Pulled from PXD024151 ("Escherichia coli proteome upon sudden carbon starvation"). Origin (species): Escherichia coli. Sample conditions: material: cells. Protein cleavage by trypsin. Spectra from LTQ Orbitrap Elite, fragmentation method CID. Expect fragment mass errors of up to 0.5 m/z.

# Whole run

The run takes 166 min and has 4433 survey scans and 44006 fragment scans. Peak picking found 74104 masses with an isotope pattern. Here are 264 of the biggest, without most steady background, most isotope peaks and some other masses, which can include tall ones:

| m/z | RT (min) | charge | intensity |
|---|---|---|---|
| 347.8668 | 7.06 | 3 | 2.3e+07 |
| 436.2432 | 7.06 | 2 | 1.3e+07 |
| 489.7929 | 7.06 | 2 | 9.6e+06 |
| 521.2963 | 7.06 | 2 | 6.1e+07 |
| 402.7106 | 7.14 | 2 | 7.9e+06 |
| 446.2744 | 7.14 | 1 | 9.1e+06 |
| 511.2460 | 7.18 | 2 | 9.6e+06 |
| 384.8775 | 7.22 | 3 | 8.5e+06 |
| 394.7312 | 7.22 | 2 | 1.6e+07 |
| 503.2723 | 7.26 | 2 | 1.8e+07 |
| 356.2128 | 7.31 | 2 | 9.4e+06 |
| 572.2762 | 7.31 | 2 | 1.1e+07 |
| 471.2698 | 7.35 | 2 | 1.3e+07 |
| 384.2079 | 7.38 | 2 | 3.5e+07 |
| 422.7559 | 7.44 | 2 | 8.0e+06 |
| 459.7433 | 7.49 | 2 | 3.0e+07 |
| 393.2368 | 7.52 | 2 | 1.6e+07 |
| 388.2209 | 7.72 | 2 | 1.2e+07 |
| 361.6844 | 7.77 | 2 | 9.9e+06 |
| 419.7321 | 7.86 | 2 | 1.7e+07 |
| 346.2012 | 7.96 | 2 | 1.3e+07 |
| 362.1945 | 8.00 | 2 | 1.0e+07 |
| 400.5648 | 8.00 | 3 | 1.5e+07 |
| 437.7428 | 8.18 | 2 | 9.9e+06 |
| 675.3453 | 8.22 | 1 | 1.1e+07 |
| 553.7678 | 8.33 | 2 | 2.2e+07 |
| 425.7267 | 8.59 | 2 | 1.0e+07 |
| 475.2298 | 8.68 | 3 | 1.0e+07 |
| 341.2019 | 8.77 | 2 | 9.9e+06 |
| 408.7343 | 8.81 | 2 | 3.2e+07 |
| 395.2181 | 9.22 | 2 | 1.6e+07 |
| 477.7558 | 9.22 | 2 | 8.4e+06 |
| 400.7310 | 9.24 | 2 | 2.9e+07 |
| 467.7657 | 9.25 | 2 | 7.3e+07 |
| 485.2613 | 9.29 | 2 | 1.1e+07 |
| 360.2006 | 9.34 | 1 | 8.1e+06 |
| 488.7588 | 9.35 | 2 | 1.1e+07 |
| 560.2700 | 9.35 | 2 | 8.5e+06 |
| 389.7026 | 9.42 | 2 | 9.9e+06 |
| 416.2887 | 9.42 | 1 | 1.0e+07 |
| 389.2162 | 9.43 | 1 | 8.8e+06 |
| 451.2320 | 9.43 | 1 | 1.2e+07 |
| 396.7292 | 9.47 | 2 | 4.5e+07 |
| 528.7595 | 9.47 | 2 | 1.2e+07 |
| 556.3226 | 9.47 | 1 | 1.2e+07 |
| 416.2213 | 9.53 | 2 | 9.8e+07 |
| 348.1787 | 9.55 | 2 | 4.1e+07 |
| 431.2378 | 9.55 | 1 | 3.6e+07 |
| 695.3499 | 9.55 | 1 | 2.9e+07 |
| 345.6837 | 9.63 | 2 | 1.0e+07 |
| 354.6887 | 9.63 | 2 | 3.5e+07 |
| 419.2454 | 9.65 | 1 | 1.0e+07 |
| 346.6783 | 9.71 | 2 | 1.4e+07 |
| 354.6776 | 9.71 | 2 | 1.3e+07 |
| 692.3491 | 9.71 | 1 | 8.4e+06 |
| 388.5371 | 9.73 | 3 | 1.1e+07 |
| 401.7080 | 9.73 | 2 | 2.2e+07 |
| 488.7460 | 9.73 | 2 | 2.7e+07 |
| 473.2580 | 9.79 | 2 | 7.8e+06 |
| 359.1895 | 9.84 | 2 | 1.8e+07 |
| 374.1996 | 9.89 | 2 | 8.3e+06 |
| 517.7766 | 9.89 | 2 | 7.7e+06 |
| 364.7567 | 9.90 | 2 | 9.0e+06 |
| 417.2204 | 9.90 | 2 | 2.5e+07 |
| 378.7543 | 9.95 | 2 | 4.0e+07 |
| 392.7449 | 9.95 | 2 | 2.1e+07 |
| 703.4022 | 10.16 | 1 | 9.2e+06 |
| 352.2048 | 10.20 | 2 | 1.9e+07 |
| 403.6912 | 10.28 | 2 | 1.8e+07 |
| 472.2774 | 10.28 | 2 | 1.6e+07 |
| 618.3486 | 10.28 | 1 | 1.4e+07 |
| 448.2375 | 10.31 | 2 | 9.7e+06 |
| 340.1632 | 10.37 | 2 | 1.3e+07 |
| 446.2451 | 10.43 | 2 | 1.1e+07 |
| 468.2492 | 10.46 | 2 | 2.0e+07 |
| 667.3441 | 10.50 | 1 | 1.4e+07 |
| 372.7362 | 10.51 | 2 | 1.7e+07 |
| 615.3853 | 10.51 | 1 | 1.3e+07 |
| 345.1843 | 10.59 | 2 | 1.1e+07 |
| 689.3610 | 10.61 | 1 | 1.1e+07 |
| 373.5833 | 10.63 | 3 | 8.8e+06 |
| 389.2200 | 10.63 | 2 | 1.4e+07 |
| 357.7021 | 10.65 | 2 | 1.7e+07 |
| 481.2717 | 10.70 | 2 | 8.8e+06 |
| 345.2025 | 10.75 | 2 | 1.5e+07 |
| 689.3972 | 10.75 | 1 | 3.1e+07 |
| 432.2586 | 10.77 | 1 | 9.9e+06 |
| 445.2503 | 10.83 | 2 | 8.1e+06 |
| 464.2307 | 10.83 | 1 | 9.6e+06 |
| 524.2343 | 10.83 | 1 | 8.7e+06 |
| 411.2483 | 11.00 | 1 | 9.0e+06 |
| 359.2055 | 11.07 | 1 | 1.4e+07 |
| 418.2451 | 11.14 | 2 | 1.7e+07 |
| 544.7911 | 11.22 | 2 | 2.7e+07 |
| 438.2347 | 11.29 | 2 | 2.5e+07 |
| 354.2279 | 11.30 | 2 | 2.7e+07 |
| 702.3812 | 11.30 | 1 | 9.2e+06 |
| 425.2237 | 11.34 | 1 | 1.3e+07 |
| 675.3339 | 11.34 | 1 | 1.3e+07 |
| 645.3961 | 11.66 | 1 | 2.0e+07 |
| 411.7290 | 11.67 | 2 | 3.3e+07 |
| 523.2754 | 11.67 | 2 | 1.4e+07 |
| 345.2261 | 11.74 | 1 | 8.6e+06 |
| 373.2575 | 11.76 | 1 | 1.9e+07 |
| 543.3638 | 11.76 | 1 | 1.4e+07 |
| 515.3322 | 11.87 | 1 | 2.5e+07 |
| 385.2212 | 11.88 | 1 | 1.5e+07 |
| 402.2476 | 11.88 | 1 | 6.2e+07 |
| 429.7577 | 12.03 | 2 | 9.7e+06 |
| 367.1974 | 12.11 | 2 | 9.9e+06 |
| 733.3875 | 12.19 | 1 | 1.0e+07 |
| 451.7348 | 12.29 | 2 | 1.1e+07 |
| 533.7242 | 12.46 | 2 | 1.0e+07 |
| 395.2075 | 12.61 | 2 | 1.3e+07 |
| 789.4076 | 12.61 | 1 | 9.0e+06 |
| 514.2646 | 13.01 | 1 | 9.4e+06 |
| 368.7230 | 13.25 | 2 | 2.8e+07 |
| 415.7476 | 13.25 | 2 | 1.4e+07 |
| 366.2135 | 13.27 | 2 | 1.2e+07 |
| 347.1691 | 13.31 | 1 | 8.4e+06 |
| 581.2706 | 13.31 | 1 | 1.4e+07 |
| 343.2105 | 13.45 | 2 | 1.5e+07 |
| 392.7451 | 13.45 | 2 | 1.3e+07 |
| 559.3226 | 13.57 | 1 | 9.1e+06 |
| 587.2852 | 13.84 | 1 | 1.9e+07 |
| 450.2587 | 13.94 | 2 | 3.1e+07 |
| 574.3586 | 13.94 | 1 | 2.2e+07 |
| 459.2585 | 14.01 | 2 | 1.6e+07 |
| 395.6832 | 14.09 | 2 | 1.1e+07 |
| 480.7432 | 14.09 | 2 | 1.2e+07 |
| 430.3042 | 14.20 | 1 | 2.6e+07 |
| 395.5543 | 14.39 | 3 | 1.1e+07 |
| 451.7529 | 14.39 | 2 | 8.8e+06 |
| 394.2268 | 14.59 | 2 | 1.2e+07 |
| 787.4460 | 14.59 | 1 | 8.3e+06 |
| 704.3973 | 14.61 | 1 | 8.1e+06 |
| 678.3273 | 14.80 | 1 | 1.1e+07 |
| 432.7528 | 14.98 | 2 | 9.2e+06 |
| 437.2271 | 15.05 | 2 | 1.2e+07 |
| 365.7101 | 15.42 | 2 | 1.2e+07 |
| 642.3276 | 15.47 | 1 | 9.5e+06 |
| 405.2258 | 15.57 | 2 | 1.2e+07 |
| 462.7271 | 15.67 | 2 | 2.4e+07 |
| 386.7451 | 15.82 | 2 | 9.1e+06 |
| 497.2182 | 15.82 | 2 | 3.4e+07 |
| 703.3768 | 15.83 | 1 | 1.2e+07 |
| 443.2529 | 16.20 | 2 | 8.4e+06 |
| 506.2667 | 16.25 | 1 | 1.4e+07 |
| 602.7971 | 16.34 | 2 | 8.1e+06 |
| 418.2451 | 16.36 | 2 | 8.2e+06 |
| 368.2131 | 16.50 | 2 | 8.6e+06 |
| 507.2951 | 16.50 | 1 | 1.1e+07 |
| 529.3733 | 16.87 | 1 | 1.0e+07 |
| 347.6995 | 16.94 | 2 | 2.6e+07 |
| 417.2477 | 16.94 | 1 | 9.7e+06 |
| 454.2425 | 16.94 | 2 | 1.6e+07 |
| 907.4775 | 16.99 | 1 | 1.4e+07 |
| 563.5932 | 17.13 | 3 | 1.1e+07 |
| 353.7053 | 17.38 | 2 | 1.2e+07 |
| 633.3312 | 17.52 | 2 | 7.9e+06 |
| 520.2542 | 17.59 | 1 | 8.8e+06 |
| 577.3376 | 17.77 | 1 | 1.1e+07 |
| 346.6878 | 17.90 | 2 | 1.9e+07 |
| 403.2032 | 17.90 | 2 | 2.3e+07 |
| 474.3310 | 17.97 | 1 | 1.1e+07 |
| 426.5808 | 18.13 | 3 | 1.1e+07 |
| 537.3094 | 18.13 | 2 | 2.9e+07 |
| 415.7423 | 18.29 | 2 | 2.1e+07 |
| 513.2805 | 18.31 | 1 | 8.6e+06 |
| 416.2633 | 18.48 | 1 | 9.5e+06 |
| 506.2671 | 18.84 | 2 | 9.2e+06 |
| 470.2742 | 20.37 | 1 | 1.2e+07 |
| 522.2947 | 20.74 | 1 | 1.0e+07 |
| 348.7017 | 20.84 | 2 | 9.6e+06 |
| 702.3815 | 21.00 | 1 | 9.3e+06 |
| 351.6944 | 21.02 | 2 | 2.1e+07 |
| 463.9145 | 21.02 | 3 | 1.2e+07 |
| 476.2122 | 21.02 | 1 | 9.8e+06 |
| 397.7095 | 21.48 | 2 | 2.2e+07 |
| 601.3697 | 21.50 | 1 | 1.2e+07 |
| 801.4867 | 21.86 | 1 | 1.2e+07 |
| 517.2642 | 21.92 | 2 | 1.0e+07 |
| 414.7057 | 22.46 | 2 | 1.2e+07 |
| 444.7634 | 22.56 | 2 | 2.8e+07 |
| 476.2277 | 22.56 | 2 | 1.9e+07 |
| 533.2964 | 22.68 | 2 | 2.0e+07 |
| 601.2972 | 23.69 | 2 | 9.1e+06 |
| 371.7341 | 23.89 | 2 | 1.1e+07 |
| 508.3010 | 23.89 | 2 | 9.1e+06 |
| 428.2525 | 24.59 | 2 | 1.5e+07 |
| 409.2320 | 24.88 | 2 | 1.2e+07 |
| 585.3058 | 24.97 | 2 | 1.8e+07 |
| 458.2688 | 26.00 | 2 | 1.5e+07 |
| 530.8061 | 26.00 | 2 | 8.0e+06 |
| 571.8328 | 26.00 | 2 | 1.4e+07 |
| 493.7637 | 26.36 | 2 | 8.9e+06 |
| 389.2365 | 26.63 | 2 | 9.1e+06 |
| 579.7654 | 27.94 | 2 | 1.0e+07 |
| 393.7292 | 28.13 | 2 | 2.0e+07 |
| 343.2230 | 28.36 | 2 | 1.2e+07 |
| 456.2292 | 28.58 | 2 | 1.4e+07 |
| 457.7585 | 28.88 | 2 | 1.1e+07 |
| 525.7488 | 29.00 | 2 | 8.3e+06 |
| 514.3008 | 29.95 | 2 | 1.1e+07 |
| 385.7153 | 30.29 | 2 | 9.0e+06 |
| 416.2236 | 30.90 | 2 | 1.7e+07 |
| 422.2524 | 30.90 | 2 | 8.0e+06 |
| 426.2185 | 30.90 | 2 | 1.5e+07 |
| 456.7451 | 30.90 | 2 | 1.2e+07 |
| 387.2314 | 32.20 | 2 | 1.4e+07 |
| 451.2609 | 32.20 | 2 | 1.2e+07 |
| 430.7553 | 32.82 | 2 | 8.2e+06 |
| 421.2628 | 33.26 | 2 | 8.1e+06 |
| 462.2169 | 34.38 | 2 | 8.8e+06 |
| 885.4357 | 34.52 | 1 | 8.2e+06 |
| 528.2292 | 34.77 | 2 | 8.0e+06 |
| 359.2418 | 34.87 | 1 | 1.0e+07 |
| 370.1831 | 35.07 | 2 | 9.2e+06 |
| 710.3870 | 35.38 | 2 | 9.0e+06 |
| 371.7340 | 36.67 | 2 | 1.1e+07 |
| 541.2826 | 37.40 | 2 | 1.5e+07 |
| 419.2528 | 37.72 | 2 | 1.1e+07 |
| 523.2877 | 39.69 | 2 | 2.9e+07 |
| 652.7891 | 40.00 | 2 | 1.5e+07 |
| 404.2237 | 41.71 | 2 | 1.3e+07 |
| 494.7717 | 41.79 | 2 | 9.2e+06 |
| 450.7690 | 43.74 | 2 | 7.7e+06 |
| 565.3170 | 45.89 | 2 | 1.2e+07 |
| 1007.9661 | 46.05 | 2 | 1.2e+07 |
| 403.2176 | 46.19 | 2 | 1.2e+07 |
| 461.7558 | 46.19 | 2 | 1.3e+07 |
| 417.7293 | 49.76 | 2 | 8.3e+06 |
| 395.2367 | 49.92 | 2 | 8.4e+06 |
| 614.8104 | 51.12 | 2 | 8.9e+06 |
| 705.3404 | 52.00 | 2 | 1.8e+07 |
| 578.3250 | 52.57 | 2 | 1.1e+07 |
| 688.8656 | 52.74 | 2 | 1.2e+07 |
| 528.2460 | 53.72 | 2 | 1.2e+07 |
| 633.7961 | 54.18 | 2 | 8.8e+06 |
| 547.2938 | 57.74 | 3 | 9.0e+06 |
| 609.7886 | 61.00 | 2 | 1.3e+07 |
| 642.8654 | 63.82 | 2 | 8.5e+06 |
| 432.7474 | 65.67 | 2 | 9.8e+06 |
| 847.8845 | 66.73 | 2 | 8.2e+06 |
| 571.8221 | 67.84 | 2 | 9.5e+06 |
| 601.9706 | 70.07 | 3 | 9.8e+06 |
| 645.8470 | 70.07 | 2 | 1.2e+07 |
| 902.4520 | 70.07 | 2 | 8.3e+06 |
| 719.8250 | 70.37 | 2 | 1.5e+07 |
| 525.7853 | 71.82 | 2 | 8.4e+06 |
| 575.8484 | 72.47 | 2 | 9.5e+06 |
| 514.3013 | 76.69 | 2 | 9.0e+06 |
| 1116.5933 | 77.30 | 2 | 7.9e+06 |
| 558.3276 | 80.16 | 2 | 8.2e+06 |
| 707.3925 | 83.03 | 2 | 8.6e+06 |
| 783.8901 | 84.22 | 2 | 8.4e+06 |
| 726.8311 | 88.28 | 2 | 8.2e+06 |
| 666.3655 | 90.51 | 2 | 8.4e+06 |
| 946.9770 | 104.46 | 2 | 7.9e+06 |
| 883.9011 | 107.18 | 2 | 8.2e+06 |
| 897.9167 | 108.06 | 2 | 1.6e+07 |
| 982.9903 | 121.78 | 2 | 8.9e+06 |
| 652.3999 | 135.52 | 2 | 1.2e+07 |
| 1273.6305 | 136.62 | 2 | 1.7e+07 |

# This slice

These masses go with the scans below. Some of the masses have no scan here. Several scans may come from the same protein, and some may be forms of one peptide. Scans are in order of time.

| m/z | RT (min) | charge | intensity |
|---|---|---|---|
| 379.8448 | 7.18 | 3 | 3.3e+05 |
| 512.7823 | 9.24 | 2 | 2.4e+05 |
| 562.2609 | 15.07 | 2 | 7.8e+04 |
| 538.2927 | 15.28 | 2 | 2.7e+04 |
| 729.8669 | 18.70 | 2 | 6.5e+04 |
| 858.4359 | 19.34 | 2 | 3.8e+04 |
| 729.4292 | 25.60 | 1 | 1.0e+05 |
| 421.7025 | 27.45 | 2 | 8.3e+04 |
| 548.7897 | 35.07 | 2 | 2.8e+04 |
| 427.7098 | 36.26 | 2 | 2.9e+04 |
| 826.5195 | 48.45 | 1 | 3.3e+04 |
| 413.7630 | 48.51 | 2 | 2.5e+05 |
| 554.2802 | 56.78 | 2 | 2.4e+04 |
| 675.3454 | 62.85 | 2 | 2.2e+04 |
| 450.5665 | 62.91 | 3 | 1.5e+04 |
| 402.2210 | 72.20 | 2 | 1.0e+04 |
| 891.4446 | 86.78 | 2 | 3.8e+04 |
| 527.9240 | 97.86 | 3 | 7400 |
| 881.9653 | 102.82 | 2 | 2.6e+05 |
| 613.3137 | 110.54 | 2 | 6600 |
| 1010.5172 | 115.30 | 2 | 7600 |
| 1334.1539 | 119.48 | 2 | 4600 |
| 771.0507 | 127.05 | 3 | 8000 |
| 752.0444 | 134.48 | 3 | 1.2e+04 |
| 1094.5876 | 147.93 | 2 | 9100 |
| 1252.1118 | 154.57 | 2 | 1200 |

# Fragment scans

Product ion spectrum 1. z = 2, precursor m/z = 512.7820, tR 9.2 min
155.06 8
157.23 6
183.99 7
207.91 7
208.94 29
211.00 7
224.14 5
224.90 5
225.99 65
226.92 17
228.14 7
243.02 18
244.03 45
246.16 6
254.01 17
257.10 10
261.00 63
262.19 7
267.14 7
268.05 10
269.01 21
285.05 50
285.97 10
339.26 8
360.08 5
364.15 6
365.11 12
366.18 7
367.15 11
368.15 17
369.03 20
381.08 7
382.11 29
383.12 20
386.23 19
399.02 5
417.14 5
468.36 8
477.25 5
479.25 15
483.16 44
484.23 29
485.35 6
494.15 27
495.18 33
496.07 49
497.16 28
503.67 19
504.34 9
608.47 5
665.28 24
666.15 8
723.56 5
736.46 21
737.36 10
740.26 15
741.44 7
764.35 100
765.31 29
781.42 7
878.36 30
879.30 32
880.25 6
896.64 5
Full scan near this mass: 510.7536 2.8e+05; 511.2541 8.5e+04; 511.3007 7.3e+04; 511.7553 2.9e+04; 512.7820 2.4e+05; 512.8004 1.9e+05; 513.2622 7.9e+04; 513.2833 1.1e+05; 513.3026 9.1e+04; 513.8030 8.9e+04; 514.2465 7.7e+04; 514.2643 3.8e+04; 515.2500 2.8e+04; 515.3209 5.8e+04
What it could be:
- GARPEPGVNK: 98%
From: Type I restriction enzyme EcoKI endonuclease subunit (hsdR, P08956)
Assigned peaks:
- 261.00: y2
- 360.08: y3
- 417.14: y4
- 740.26: y7
- 285.05: b3
- 382.11: b4
- 665.28: b7
- 764.35: b8
- 878.36: b9
- 243.02: y2-H2O
- 244.03: y2-NH3
- 267.14: b3-H2O
- 268.05: b3-NH3
- 364.15: b4-H2O
- 365.11: b4-NH3
- 494.15: b5-NH3
- 257.10: a3
- 503.67: precursor-H2O 2+
- 666.15: b7 M+1
- 741.44: y7 M+1
- 765.31: b8 M+1

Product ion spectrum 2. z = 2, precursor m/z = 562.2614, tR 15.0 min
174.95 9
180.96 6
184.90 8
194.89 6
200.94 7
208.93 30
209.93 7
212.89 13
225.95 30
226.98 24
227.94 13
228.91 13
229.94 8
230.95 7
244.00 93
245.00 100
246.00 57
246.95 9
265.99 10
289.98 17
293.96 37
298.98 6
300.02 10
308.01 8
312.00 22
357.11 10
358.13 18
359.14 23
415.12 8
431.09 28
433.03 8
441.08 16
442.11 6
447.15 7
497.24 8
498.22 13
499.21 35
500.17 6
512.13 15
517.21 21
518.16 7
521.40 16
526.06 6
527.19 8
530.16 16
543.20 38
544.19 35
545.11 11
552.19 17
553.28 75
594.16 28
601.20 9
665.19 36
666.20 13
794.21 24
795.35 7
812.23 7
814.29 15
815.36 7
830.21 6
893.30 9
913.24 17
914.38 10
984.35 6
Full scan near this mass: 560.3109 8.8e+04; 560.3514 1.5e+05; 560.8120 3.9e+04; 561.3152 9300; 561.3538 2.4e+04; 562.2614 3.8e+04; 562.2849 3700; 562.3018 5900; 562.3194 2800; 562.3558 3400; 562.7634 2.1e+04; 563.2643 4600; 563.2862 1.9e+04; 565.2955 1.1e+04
What it could be:
- ETVEAYHM(+15.99)K: 99%
From: UTP--glucose-1-phosphate uridylyltransferase (galU, P0AEP5)
Assigned peaks:
- 293.96: y2
- 431.09: y3
- 594.16: y4
- 665.19: y5
- 794.21: y6
- 893.30: y7
- 447.15: y7 2+
- 230.95: b2
- 530.16: b5
- 830.21: b7
- 212.89: b2-H2O
- 312.00: b3-H2O
- 441.08: b4-H2O
- 512.13: b5-H2O
- 812.23: b7-H2O
- 553.28: precursor-H2O 2+
- 666.20: y5 M+1
- 795.35: y6 M+1

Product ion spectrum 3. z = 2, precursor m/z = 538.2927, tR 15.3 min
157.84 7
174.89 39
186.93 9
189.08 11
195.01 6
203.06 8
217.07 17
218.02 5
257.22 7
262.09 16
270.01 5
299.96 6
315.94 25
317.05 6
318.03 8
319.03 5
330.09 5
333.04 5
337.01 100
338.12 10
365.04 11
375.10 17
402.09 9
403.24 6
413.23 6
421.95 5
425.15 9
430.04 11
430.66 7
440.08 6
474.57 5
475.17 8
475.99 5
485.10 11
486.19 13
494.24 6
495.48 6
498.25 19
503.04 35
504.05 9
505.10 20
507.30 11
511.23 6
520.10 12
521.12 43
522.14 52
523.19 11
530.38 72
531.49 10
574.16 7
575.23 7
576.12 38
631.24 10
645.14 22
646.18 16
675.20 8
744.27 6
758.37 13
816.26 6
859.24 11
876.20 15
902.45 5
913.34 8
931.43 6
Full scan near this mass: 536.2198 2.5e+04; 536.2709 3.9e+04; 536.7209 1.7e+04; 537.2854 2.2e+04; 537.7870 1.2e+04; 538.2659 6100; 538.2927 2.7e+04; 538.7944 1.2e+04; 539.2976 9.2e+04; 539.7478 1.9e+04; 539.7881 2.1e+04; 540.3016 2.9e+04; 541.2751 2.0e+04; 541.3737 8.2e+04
What it could be:
- SETIDKQVR: 99%
From: Type I restriction enzyme EcoKI endonuclease subunit (hsdR, P08956)
Assigned peaks:
- 174.89: y1
- 402.09: y3
- 530.38: y4
- 645.14: y5
- 758.37: y6
- 859.24: y7
- 430.04: y7 2+
- 217.07: b2
- 318.03: b3
- 299.96: b3-H2O
- 189.08: a2
- 531.49: y4 M+1

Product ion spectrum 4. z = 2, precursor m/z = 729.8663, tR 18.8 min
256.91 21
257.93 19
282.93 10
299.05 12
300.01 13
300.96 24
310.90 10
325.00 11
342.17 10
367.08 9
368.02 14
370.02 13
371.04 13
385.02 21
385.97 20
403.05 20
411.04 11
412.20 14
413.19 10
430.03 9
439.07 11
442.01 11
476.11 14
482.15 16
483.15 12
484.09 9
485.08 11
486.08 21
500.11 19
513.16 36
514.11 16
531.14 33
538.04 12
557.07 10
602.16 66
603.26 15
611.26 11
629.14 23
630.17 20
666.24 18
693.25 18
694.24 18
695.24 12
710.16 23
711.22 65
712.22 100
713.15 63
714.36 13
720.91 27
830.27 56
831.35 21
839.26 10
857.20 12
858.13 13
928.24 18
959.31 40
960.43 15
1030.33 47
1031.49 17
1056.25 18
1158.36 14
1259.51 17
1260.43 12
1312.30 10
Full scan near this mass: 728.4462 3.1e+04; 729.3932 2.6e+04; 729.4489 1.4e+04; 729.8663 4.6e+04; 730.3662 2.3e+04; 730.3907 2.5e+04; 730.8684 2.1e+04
What it could be:
- AQTQAEVEAQQQK: 99%
From: Type I restriction enzyme EcoKI endonuclease subunit (hsdR, P08956)
Assigned peaks:
- 403.05: y3
- 531.14: y4
- 602.16: y5
- 830.27: y7
- 959.31: y8
- 1030.33: y9
- 1158.36: y10
- 1259.51: y11
- 694.24: y12 2+
- 300.96: b3
- 500.11: b5
- 629.14: b6
- 857.20: b8
- 928.24: b9
- 1056.25: b10
- 385.02: y3-H2O
- 513.16: y4-H2O
- 282.93: b3-H2O
- 411.04: b4-H2O
- 482.15: b5-H2O
- 710.16: b7-H2O
- 711.22: b7-NH3
- 839.26: b8-H2O
- 720.91: precursor-H2O 2+
- 603.26: y5 M+1
- 831.35: y7 M+1
- 960.43: y8 M+1
- 1031.49: y9 M+1
- 1260.43: y11 M+1

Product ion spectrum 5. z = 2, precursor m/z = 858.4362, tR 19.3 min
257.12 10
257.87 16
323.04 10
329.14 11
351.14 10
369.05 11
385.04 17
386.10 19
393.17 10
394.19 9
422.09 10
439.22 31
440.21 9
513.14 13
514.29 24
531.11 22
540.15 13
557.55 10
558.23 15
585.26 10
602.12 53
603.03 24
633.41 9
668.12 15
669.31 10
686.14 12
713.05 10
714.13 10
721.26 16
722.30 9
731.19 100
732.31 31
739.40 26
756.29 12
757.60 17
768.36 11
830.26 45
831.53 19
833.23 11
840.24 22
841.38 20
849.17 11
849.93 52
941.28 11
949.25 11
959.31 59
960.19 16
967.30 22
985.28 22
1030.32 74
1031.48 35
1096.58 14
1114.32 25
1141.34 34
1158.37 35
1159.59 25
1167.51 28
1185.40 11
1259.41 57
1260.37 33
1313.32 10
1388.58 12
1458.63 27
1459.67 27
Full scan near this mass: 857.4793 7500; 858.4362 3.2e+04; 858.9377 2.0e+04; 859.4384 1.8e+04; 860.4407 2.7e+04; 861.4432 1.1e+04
Against scan 4, this peptide measures about 257.14 Da heavier. The peaks in common include scan 4's y4, y5, y7, y8, y9, y10 and y11. Moved by the same mass: scan 4's b3 to 558.23 (b5 here), b8 to 1114.32 (b10 here), b9 to 1185.40 (b11 here), b10 to 1313.32 (b12 here).
What it could be:
- EKAQTQAEVEAQQQK: 99%
From: Type I restriction enzyme EcoKI endonuclease subunit (hsdR, P08956)
Assigned peaks:
- 531.11: y4
- 602.12: y5
- 731.19: y6
- 830.26: y7
- 959.31: y8
- 1030.32: y9
- 1158.37: y10
- 1259.41: y11
- 1458.63: y13
- 257.87: b2
- 329.14: b3
- 558.23: b5
- 686.14: b6
- 985.28: b9
- 1114.32: b10
- 557.55: b10 2+
- 1185.40: b11
- 1313.32: b12
- 385.04: y3-H2O
- 386.10: y3-NH3
- 513.14: y4-H2O
- 714.13: y6-NH3
- 941.28: y8-H2O
- 1141.34: y10-NH3
- 540.15: b5-H2O
- 668.12: b6-H2O
- 967.30: b9-H2O
- 849.17: precursor-H2O 2+
- 603.03: y5 M+1
- 732.31: y6 M+1
- 960.19: y8 M+1
- 1031.48: y9 M+1
- 1260.37: y11 M+1
- 1459.67: y13 M+1

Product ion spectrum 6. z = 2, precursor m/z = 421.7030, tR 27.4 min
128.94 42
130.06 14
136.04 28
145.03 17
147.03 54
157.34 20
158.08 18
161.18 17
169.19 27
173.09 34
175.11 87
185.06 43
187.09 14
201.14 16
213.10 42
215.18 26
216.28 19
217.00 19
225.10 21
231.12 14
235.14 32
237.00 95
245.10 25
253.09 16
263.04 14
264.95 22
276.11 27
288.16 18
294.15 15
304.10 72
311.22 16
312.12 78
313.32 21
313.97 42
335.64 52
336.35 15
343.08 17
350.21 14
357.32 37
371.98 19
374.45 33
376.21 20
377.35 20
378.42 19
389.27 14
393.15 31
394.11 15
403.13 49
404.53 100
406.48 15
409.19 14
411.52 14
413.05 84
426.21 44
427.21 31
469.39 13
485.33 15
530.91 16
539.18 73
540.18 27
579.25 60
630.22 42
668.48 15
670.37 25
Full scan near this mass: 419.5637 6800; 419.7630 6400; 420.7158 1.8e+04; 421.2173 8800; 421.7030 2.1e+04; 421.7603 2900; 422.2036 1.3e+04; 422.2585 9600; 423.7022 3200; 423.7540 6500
What it could be:
- GDMINHR: 99%
From: Exoribonuclease 2 (rnb, P30850)
Assigned peaks:
- 175.11: y1
- 312.12: y2
- 426.21: y3
- 539.18: y4
- 670.37: y5
- 335.64: y5 2+
- 393.15: y6 2+
- 173.09: b2
- 304.10: b3
- 158.08: y1-NH3
- 294.15: y2-H2O
- 409.19: y3-NH3
- 145.03: a2
- 276.11: a3
- 413.05: precursor-H2O 2+
- 540.18: y4 M+1

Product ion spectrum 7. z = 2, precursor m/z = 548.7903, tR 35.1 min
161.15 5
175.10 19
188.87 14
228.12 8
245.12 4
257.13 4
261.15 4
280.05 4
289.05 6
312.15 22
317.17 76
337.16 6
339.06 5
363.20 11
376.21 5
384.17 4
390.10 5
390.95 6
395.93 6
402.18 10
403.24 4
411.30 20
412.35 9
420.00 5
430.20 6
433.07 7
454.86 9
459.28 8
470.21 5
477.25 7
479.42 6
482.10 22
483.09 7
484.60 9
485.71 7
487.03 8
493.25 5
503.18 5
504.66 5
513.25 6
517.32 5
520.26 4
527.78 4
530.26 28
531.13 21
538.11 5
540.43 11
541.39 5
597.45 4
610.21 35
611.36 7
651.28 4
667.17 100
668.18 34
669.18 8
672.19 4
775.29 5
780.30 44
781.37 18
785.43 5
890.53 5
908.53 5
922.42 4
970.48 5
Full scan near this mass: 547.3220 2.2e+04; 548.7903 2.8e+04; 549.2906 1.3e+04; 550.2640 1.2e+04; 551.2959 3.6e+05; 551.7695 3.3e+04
What it could be:
- GMQIGGAAVHR: 99%
From: UDP-N-acetylenolpyruvoylglucosamine reductase (murB, P08373)
Assigned peaks:
- 175.10: y1
- 312.15: y2
- 411.30: y3
- 482.10: y4
- 610.21: y6
- 667.17: y7
- 780.30: y8
- 908.53: y9
- 454.86: y9 2+
- 188.87: b2
- 317.17: b3
- 430.20: b4
- 487.03: b5
- 785.43: b9
- 922.42: b10
- 470.21: b5-NH3
- 289.05: a3
- 402.18: a4
- 483.09: y4 M+1
- 611.36: y6 M+1
- 668.18: y7 M+1
- 781.37: y8 M+1

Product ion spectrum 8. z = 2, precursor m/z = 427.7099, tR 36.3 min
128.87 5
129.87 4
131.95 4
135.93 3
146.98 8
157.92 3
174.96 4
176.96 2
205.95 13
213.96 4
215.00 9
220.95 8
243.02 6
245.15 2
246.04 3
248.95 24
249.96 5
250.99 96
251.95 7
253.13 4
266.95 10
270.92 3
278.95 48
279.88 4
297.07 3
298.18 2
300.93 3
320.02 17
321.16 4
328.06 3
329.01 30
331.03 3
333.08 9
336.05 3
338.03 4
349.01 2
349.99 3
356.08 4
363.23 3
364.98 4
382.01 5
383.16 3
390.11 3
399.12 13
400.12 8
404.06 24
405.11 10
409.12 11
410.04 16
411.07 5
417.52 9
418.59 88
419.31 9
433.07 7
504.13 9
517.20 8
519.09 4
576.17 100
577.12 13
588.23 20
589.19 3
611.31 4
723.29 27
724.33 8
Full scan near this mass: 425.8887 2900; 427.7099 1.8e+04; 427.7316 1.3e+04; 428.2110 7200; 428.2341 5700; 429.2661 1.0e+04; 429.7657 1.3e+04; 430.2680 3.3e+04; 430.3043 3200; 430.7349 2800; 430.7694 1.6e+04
What it could be:
- MFGEATAK: 90%
From: Type I restriction enzyme EcoKI endonuclease subunit (hsdR, P08956)
Assigned peaks:
- 146.98: y1
- 390.11: y4
- 576.17: y6
- 723.29: y7
- 278.95: b2
- 336.05: b3
- 250.99: a2
- 418.59: precursor-H2O 2+
- 577.12: y6 M+1
- 724.33: y7 M+1

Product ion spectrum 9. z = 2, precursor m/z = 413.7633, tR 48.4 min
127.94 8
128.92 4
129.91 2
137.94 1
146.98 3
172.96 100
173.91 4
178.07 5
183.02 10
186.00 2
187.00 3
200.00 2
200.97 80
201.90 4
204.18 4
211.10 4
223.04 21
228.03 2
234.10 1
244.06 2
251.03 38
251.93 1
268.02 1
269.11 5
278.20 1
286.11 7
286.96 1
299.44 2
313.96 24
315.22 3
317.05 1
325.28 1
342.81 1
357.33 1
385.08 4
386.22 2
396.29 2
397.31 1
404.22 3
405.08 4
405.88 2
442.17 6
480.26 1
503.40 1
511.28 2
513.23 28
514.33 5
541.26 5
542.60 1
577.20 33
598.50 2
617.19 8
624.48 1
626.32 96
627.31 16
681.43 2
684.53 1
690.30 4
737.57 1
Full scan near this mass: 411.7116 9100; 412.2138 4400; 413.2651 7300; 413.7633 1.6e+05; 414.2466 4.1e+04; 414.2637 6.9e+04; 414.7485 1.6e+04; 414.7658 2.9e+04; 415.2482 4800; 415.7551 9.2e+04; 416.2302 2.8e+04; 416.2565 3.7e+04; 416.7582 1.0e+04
What it could be:
- SIIARPVA: 99%
From: Exoribonuclease 2 (rnb, P30850)
Assigned peaks:
- 442.17: y4
- 513.23: y5
- 626.32: y6
- 200.97: b2
- 385.08: b4
- 541.26: b5
- 269.11: y3-NH3
- 183.02: b2-H2O
- 172.96: a2
- 313.96: y6 2+ or b3
- 514.33: y5 M+1
- 627.31: y6 M+1

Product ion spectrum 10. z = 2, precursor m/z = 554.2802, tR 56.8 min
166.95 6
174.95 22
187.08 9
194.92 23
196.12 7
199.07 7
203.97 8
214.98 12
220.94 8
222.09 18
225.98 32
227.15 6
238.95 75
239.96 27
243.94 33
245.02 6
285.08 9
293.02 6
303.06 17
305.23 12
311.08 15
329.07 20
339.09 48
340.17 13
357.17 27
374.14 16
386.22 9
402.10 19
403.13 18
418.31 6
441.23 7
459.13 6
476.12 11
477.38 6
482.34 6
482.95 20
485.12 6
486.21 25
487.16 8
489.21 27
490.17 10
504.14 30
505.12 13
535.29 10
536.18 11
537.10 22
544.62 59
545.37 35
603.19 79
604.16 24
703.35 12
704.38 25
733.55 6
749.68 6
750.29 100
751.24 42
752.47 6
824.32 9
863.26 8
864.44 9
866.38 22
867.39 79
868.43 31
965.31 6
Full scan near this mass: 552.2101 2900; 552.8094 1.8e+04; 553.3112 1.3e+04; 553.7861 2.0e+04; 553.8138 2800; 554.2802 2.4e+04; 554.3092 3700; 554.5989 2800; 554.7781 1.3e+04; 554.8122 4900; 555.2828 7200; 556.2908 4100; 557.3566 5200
What it could be:
- AATLFN(+0.98)DAQR: 95%
From: Aminomethyltransferase (gcvT, P27248)
Assigned peaks:
- 174.95: y1
- 303.06: y2
- 374.14: y3
- 489.21: y4
- 751.24: y6
- 864.44: y7
- 965.31: y8
- 243.94: b3
- 357.17: b4
- 504.14: b5
- 285.08: y2-H2O
- 225.98: b3-H2O
- 339.09: b4-H2O
- 486.21: b5-H2O
- 329.07: a4
- 487.16: b5-H2O M+1
- 490.17: y4 M+1
- 505.12: b5 M+1

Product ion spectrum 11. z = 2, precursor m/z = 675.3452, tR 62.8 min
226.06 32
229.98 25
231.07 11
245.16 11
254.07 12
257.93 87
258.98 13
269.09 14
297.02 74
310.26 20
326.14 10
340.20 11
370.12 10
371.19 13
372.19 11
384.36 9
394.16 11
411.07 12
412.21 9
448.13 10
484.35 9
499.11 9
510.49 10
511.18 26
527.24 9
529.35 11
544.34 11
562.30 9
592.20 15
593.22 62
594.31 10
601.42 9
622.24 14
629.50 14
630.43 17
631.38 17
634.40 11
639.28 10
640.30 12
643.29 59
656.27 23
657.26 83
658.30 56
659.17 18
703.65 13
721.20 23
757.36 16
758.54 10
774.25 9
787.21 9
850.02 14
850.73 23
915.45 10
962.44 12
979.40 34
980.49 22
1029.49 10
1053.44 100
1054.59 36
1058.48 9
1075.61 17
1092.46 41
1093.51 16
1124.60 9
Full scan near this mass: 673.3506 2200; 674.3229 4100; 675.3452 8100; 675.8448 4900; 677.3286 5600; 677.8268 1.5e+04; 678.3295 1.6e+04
What it could be:
- AWLEEEM(+15.99)GIKK: 99%
From: UTP--glucose-1-phosphate uridylyltransferase (galU, P0AEP5)
Assigned peaks:
- 592.20: y5
- 297.02: y5 2+
- 721.20: y6
- 979.40: y8
- 1092.46: y9
- 257.93: b2
- 371.19: b3
- 370.12: y3-H2O
- 229.98: a2
- 962.44: b8 or y8-NH3
- 980.49: y8 M+1
- 1093.51: y9 M+1

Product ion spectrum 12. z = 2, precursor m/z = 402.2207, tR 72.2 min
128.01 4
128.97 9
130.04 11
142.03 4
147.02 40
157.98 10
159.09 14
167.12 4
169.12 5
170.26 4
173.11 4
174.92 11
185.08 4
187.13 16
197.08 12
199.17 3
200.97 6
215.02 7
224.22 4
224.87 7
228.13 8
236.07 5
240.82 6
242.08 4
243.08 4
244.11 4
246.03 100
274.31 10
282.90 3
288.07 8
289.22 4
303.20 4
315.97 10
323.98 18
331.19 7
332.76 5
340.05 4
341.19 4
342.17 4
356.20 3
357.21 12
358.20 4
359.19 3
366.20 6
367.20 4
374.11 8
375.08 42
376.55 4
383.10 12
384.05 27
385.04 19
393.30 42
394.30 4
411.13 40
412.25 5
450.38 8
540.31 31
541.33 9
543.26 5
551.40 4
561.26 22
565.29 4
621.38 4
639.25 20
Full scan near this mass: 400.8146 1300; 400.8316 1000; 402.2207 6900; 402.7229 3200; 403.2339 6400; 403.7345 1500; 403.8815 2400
What it could be:
- EGELSLR: 55%
- other: 45%
From: DNA repair protein (Z4882, A0A9Q6Z682), if the peptide is right
Assigned peaks:
- 174.92: y1
- 375.08: y3
- 187.13: b2
- 315.97: b3
- 157.98: y1-NH3
- 411.13: b4-H2O
- 159.09: a2
- 393.30: precursor-H2O 2+
- 412.25: b4-H2O M+1

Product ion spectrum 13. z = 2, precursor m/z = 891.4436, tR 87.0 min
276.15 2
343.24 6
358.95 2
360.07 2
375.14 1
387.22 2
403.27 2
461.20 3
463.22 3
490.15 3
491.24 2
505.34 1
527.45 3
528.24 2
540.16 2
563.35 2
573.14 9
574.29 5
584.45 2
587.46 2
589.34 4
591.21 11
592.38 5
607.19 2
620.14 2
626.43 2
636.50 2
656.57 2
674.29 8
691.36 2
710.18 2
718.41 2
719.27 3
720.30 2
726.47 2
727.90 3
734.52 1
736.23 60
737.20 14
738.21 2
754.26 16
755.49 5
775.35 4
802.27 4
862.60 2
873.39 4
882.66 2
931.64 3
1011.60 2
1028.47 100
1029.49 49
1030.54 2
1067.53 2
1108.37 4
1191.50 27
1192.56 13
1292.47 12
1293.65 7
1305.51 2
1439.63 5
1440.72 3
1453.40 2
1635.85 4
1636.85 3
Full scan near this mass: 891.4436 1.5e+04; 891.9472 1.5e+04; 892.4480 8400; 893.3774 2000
What it could be:
- DVQFTYPEQSQQALK: 99%
From: Glutathione/L-cysteine transport system ATP-binding/permease protein CydC (cydC, P23886)
Assigned peaks:
- 674.29: y6
- 802.27: y7
- 1028.47: y9
- 1191.50: y10
- 1292.47: y11
- 1439.63: y12
- 490.15: b4
- 591.21: b5
- 754.26: b6
- 1108.37: b9
- 775.35: y13-H2O 2+
- 573.14: b5-H2O
- 736.23: b6-H2O
- 1305.51: b11-H2O
- 563.35: a5
- 592.38: b5 M+1
- 1029.49: y9 M+1
- 1192.56: y10 M+1
- 1293.65: y11 M+1
- 1440.72: y12 M+1

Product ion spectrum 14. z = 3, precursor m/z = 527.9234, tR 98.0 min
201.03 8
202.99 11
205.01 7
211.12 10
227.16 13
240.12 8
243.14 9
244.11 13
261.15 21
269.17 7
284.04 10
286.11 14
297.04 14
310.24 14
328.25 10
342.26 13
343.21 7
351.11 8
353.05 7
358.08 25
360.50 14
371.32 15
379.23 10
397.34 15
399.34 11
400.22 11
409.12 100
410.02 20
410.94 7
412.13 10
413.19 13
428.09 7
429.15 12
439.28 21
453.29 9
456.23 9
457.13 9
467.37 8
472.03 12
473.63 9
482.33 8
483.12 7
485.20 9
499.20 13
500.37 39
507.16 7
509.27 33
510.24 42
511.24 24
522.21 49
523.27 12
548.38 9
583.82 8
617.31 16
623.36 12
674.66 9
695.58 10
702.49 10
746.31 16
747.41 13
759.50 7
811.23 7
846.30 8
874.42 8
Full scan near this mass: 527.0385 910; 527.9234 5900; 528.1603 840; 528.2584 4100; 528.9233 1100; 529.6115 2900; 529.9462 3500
What it could be:
- MAERDVGDWLYAR: 99%
From: Exoribonuclease 2 (rnb, P30850)
Assigned peaks:
- 409.12: y3
- 202.99: b2
- 702.49: b6
- 759.50: b7
- 874.42: b8
- 410.02: y3 M+1

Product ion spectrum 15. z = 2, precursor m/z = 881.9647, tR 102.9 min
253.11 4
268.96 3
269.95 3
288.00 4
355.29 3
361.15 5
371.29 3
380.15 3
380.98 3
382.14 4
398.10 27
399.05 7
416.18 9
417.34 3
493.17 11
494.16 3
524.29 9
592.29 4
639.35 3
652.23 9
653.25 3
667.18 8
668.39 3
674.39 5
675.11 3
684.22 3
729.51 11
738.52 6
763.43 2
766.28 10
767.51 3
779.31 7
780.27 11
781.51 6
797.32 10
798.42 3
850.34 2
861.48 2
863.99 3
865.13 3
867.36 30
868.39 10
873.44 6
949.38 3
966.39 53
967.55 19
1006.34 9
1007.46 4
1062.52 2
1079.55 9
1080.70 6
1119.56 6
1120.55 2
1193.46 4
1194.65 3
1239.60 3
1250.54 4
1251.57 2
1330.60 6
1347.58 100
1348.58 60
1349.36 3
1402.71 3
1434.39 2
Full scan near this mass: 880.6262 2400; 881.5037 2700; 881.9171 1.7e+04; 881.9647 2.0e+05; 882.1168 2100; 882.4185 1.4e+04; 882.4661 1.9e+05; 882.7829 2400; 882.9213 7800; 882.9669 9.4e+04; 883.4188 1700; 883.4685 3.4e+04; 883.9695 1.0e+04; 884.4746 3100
What it could be:
- WTQPGNIVTNGAYTLK: 99%
From: Periplasmic oligopeptide-binding protein OppA (oppA, P23843)
Assigned peaks:
- 361.15: y3
- 524.29: y4
- 652.23: y6
- 766.28: y7
- 867.36: y8
- 966.39: y9
- 1079.55: y10
- 1250.54: y12
- 1347.58: y13
- 674.39: y13 2+
- 288.00: b2
- 416.18: b3
- 684.22: b6
- 797.32: b7
- 1239.60: b12
- 1402.71: b13
- 850.34: y8-NH3
- 949.38: y9-NH3
- 1062.52: y10-NH3
- 1330.60: y13-NH3
- 729.51: y14-H2O 2+
- 398.10: b3-H2O
- 667.18: b6-NH3
- 779.31: b7-H2O
- 780.27: b7-NH3
- 417.34: b3 M+1
- 653.25: y6 M+1
- 798.42: b7 M+1
- 868.39: y8 M+1
- 967.55: y9 M+1
- 1080.70: y10 M+1
- 1251.57: y12 M+1
- 1348.58: y13 M+1

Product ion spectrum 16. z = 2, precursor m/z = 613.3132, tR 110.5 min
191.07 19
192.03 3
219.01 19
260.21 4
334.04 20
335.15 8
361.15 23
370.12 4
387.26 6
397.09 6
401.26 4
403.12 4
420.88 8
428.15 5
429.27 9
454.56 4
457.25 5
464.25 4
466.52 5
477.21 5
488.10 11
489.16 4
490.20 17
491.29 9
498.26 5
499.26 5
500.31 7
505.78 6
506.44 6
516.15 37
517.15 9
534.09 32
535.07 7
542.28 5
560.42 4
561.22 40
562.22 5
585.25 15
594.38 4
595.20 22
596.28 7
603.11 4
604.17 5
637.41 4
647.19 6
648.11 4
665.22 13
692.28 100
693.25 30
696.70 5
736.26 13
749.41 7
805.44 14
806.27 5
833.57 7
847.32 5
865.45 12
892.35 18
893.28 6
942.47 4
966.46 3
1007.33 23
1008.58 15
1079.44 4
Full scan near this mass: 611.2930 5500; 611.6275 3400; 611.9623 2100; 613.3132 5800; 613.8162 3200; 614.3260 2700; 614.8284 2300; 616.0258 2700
What it could be:
- AFDSIMAETLK: 99%
From: Periplasmic oligopeptide-binding protein OppA (oppA, P23843)
Assigned peaks:
- 260.21: y2
- 361.15: y3
- 490.20: y4
- 561.22: y5
- 692.28: y6
- 805.44: y7
- 892.35: y8
- 1007.33: y9
- 219.01: b2
- 334.04: b3
- 534.09: b5
- 665.22: b6
- 736.26: b7
- 966.46: b9
- 1079.44: b10
- 516.15: b5-H2O
- 647.19: b6-H2O
- 847.32: b8-H2O
- 191.07: a2
- 604.17: precursor-H2O 2+
- 517.15: b5-H2O M+1
- 535.07: b5 M+1
- 562.22: y5 M+1
- 693.25: y6 M+1
- 806.27: y7 M+1
- 893.28: y8 M+1

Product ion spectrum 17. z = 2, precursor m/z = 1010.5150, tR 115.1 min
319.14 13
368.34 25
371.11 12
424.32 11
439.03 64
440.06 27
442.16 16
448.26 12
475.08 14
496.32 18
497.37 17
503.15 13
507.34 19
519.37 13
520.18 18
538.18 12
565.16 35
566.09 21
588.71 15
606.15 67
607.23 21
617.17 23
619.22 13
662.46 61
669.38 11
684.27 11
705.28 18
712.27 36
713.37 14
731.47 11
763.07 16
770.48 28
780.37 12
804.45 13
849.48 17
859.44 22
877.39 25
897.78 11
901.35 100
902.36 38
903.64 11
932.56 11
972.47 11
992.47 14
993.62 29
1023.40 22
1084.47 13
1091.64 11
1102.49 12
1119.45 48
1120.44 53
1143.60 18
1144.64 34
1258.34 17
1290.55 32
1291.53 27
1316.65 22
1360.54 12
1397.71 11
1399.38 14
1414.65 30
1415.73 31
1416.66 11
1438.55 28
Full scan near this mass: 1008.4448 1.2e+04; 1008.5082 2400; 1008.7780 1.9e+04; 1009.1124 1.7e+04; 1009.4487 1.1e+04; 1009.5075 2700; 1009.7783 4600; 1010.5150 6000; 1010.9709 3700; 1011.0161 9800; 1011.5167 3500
What it could be:
- VNGN(-17.03)AGSFFKNPVVSAETAK: 55%
- VN(-17.03)GNAGSFFKNPVVSAETAK: 15%
- other: 30%
These differ only in where the modification sits.
From: UDP-N-acetylenolpyruvoylglucosamine reductase (murB, P08373), if the peptide is right
Assigned peaks (top candidate):
- 319.14: y3
- 448.26: y4
- 519.37: y5
- 606.15: y6
- 705.28: y7
- 804.45: y8
- 901.35: y9
- 1143.60: y11
- 1290.55: y12
- 763.07: y14 2+
- 439.03: b5
- 496.32: b6
- 877.39: b9
- 1119.45: b11
- 1414.65: b14
- 565.16: b7-H2O
- 712.27: b8-H2O
- 1102.49: b11-NH3
- 607.23: y6 M+1
- 713.37: b8-H2O M+1
- 902.36: y9 M+1
- 1291.53: y12 M+1
- 1415.73: b14 M+1

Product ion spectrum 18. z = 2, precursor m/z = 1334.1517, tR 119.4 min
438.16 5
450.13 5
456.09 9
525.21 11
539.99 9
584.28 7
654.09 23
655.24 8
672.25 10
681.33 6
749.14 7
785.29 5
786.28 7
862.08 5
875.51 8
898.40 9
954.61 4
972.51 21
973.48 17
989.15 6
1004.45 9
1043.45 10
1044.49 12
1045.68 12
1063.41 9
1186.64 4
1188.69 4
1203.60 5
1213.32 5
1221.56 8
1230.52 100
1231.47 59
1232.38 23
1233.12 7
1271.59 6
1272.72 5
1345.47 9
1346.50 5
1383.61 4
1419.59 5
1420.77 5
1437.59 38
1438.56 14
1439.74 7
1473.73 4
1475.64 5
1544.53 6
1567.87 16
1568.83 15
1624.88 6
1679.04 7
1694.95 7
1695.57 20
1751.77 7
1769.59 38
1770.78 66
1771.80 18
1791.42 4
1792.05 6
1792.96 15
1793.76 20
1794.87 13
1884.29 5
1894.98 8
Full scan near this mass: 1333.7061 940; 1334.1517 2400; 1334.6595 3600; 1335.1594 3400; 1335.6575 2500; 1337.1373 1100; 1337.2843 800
What it could be:
- (-17.03)-QDTAGSELLPQAKDPETTAQWIER: 90%
From: Uncharacterized protein YbiB (ybiB, P30177)
Assigned peaks:
- 1004.45: y8
- 1230.52: y10
- 1345.47: y11
- 1473.73: y12
- 1544.53: y13
- 1769.59: y15
- 1063.41: y18 2+
- 1221.56: y22 2+
- 456.09: b5
- 672.25: b7
- 898.40: b9
- 1437.59: b14
- 1751.77: y15-H2O
- 438.16: b5-H2O
- 525.21: b6-H2O
- 654.09: b7-H2O
- 1419.59: b14-H2O
- 1231.47: y10 M+1
- 1346.50: y11 M+1
- 1420.77: b14-H2O M+1
- 1438.56: b14 M+1

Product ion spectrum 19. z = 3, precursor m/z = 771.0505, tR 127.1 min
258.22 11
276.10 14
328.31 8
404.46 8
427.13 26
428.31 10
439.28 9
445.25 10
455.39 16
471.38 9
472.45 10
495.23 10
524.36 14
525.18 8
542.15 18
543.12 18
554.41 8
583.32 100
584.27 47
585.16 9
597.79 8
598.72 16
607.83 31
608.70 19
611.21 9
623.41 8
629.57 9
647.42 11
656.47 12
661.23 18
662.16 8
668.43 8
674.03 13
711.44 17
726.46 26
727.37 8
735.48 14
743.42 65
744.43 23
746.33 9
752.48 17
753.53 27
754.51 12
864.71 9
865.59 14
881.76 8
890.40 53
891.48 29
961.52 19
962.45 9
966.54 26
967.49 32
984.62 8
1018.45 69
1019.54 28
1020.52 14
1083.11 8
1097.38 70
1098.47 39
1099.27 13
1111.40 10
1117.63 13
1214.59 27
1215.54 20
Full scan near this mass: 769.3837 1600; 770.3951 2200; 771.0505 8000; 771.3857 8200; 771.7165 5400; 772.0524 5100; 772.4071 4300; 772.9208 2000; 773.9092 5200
What it could be:
- LDEHQPVFMPVGAFC(+57.02)PPLEK: 99%
From: Uncharacterized protein YbiB (ybiB, P30177)
Assigned peaks:
- 276.10: y2
- 583.32: y5
- 743.42: y6
- 890.40: y7
- 961.52: y8
- 1018.45: y9
- 1117.63: y10
- 1214.59: y11
- 607.83: y11 2+
- 495.23: b4
- 966.54: b8
- 1097.38: b9
- 597.79: b10 2+
- 647.42: b11 2+
- 711.44: b13 2+
- 1083.11: b19 2+
- 584.27: y5 M+1
- 744.43: y6 M+1
- 891.48: y7 M+1
- 962.45: y8 M+1
- 1019.54: y9 M+1
- 1098.47: b9 M+1
- 1215.54: y11 M+1

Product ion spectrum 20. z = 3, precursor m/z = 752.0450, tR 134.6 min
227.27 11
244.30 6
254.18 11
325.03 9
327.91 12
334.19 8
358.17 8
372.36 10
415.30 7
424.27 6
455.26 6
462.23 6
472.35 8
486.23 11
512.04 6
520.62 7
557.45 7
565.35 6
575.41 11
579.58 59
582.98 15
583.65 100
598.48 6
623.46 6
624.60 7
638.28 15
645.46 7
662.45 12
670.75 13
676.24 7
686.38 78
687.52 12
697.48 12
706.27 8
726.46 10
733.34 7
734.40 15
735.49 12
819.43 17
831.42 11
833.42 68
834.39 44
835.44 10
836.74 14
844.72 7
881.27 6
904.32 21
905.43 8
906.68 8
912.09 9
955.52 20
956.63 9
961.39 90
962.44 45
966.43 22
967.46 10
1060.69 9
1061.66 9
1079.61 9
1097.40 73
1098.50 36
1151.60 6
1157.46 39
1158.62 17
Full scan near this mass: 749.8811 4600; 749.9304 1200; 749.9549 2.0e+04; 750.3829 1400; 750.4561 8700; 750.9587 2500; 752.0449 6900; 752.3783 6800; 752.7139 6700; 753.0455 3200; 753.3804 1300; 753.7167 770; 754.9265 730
Compared with scan 19, the neutral mass is about 57.02 Da lighter. The peaks in common include that scan's b8 and b9. Shifted by that mass: scan 19's y6 to 686.38, y7 to 833.42, y8 to 904.32, y9 to 961.39, y10 to 1060.69.
What it could be:
- LDEHQPVFMPVGAFCPPLEK: 99%
From: Uncharacterized protein YbiB (ybiB, P30177)
Assigned peaks:
- 486.23: y4
- 686.38: y6
- 833.42: y7
- 904.32: y8
- 961.39: y9
- 1060.69: y10
- 1157.46: y11
- 579.58: y11 2+
- 358.17: b3
- 623.46: b5
- 819.43: b7
- 966.43: b8
- 1097.40: b9
- 836.74: b15 2+
- 565.35: y5-H2O
- 638.28: b11-H2O 2+
- 687.52: y6 M+1
- 834.39: y7 M+1
- 905.43: y8 M+1
- 962.44: y9 M+1
- 967.46: b8 M+1
- 1098.50: b9 M+1
- 1158.62: y11 M+1

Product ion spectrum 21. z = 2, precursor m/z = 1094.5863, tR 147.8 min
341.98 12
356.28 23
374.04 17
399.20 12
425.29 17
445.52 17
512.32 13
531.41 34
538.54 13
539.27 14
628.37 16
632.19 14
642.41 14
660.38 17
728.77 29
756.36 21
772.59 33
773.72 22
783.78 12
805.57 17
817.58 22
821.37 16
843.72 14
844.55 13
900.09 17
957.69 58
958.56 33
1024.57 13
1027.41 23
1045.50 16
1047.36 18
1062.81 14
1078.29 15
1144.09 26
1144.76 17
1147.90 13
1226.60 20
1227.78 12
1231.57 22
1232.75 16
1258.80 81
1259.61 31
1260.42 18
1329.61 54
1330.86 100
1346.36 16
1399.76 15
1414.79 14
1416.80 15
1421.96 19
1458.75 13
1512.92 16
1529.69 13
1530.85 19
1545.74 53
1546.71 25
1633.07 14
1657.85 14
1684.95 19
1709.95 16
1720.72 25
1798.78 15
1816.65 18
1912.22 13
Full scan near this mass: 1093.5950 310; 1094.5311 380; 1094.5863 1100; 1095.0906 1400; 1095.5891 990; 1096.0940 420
What it could be:
- IELISSSEADWNALQSALLK: 99%
From: Zinc chaperone YeiR (yeiR, P33030)
Assigned peaks:
- 531.41: y5
- 772.59: y7
- 843.72: y8
- 957.69: y9
- 1258.80: y11
- 1329.61: y12
- 1458.75: y13
- 1545.74: y14
- 1633.07: y15
- 356.28: b3
- 1045.50: b10
- 1231.57: b11
- 1416.80: b13
- 1529.69: b14
- 1657.85: b15
- 642.41: y6-NH3
- 538.54: b5-H2O
- 1027.41: b10-H2O
- 1399.76: b13-NH3
- 1512.92: b14-NH3
- 1798.78: b17-NH3
- 958.56: y9 M+1
- 1232.75: b11 M+1
- 1259.61: y11 M+1
- 1546.71: y14 M+1

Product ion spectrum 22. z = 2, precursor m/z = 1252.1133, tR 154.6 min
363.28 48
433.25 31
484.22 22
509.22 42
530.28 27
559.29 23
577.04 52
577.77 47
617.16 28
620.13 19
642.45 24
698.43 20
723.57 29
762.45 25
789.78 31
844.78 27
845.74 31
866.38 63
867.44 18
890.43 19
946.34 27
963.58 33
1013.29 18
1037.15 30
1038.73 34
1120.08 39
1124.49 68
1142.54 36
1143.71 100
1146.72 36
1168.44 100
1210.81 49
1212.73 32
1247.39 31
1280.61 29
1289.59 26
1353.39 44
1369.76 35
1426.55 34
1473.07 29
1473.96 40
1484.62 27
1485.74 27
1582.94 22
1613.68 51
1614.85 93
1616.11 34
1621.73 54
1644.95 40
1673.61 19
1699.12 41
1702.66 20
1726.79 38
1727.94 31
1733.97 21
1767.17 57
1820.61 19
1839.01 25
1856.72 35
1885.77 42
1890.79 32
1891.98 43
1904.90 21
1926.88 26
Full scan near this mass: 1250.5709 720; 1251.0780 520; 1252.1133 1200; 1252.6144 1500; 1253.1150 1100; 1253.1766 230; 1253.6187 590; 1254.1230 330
What it could be:
- MTLSADGTIEDNIEFFAATIESK: 90%
From: Exoribonuclease 2 (rnb, P30850)
Assigned peaks:
- 363.28: y3
- 577.04: y5
- 866.38: y8
- 1013.29: y9
- 1142.54: y10
- 1369.76: y12
- 1484.62: y13
- 1613.68: y14
- 1726.79: y15
- 433.25: b4
- 890.43: b9
- 1926.88: b18
- 559.29: y5-H2O
- 867.44: y8 M+1
- 1485.74: y13 M+1
- 1727.94: y15 M+1

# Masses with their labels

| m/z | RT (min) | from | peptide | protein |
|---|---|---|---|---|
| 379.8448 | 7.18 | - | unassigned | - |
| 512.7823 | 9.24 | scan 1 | GARPEPGVNK | hsdR |
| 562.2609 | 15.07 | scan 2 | ETVEAYHM(+15.99)K | galU |
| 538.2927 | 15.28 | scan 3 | SETIDKQVR | hsdR |
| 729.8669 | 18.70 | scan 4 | AQTQAEVEAQQQK | hsdR |
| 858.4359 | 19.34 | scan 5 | EKAQTQAEVEAQQQK | hsdR |
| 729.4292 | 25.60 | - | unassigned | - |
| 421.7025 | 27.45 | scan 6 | GDMINHR | rnb |
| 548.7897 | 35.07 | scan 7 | GMQIGGAAVHR | murB |
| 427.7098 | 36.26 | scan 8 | MFGEATAK | hsdR |
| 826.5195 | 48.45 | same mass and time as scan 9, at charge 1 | SIIARPVA | rnb |
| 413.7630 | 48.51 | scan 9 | SIIARPVA | rnb |
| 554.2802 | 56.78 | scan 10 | AATLFN(+0.98)DAQR | gcvT |
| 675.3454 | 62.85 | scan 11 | AWLEEEM(+15.99)GIKK | galU |
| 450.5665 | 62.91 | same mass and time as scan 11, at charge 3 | AWLEEEM(+15.99)GIKK | galU |
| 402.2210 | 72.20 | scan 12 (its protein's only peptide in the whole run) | EGELSLR (uncertain) | DNA repair protein (A0A9Q6Z682), if the peptide is right (rests on one peptide) |
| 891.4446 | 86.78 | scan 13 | DVQFTYPEQSQQALK | cydC |
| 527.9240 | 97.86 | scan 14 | MAERDVGDWLYAR | rnb |
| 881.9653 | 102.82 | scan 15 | WTQPGNIVTNGAYTLK | oppA |
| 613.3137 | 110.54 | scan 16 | AFDSIMAETLK | oppA |
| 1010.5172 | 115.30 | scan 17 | VNGN(-17.03)AGSFFKNPVVSAETAK (uncertain) | murB, if the peptide is right |
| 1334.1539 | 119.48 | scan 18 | (-17.03)-QDTAGSELLPQAKDPETTAQWIER | ybiB |
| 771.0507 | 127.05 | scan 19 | LDEHQPVFMPVGAFC(+57.02)PPLEK | ybiB |
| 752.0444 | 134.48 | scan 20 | LDEHQPVFMPVGAFCPPLEK | ybiB |
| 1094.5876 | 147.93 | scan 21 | IELISSSEADWNALQSALLK | yeiR |
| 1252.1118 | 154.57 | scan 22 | MTLSADGTIEDNIEFFAATIESK | rnb |

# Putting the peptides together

- Scans 1, 3, 4, 5 and 8: 5 peptides of Type I restriction enzyme EcoKI endonuclease subunit (hsdR, P08956). These scans cover residues 41-48, 160-174, 270-279 and 917-925 of its 1170 residues.
- Scans 2 and 11: 2 peptides of UTP--glucose-1-phosphate uridylyltransferase (galU, P0AEP5). These scans cover residues 252-260 and 292-302 of its 302 residues.
- Scans 6, 9, 14 and 22: 4 peptides of Exoribonuclease 2 (rnb, P30850). These scans cover residues 286-308, 503-509, 540-552 and 637-644 of its 644 residues.
- Scans 15 and 16: 2 peptides of Periplasmic oligopeptide-binding protein OppA (oppA, P23843). These scans cover residues 205-220 and 471-481 of its 543 residues.
- Scans 18, 19 and 20: 2 peptides of Uncharacterized protein YbiB (ybiB, P30177). These scans cover residues 148-167 and 257-280 of its 320 residues.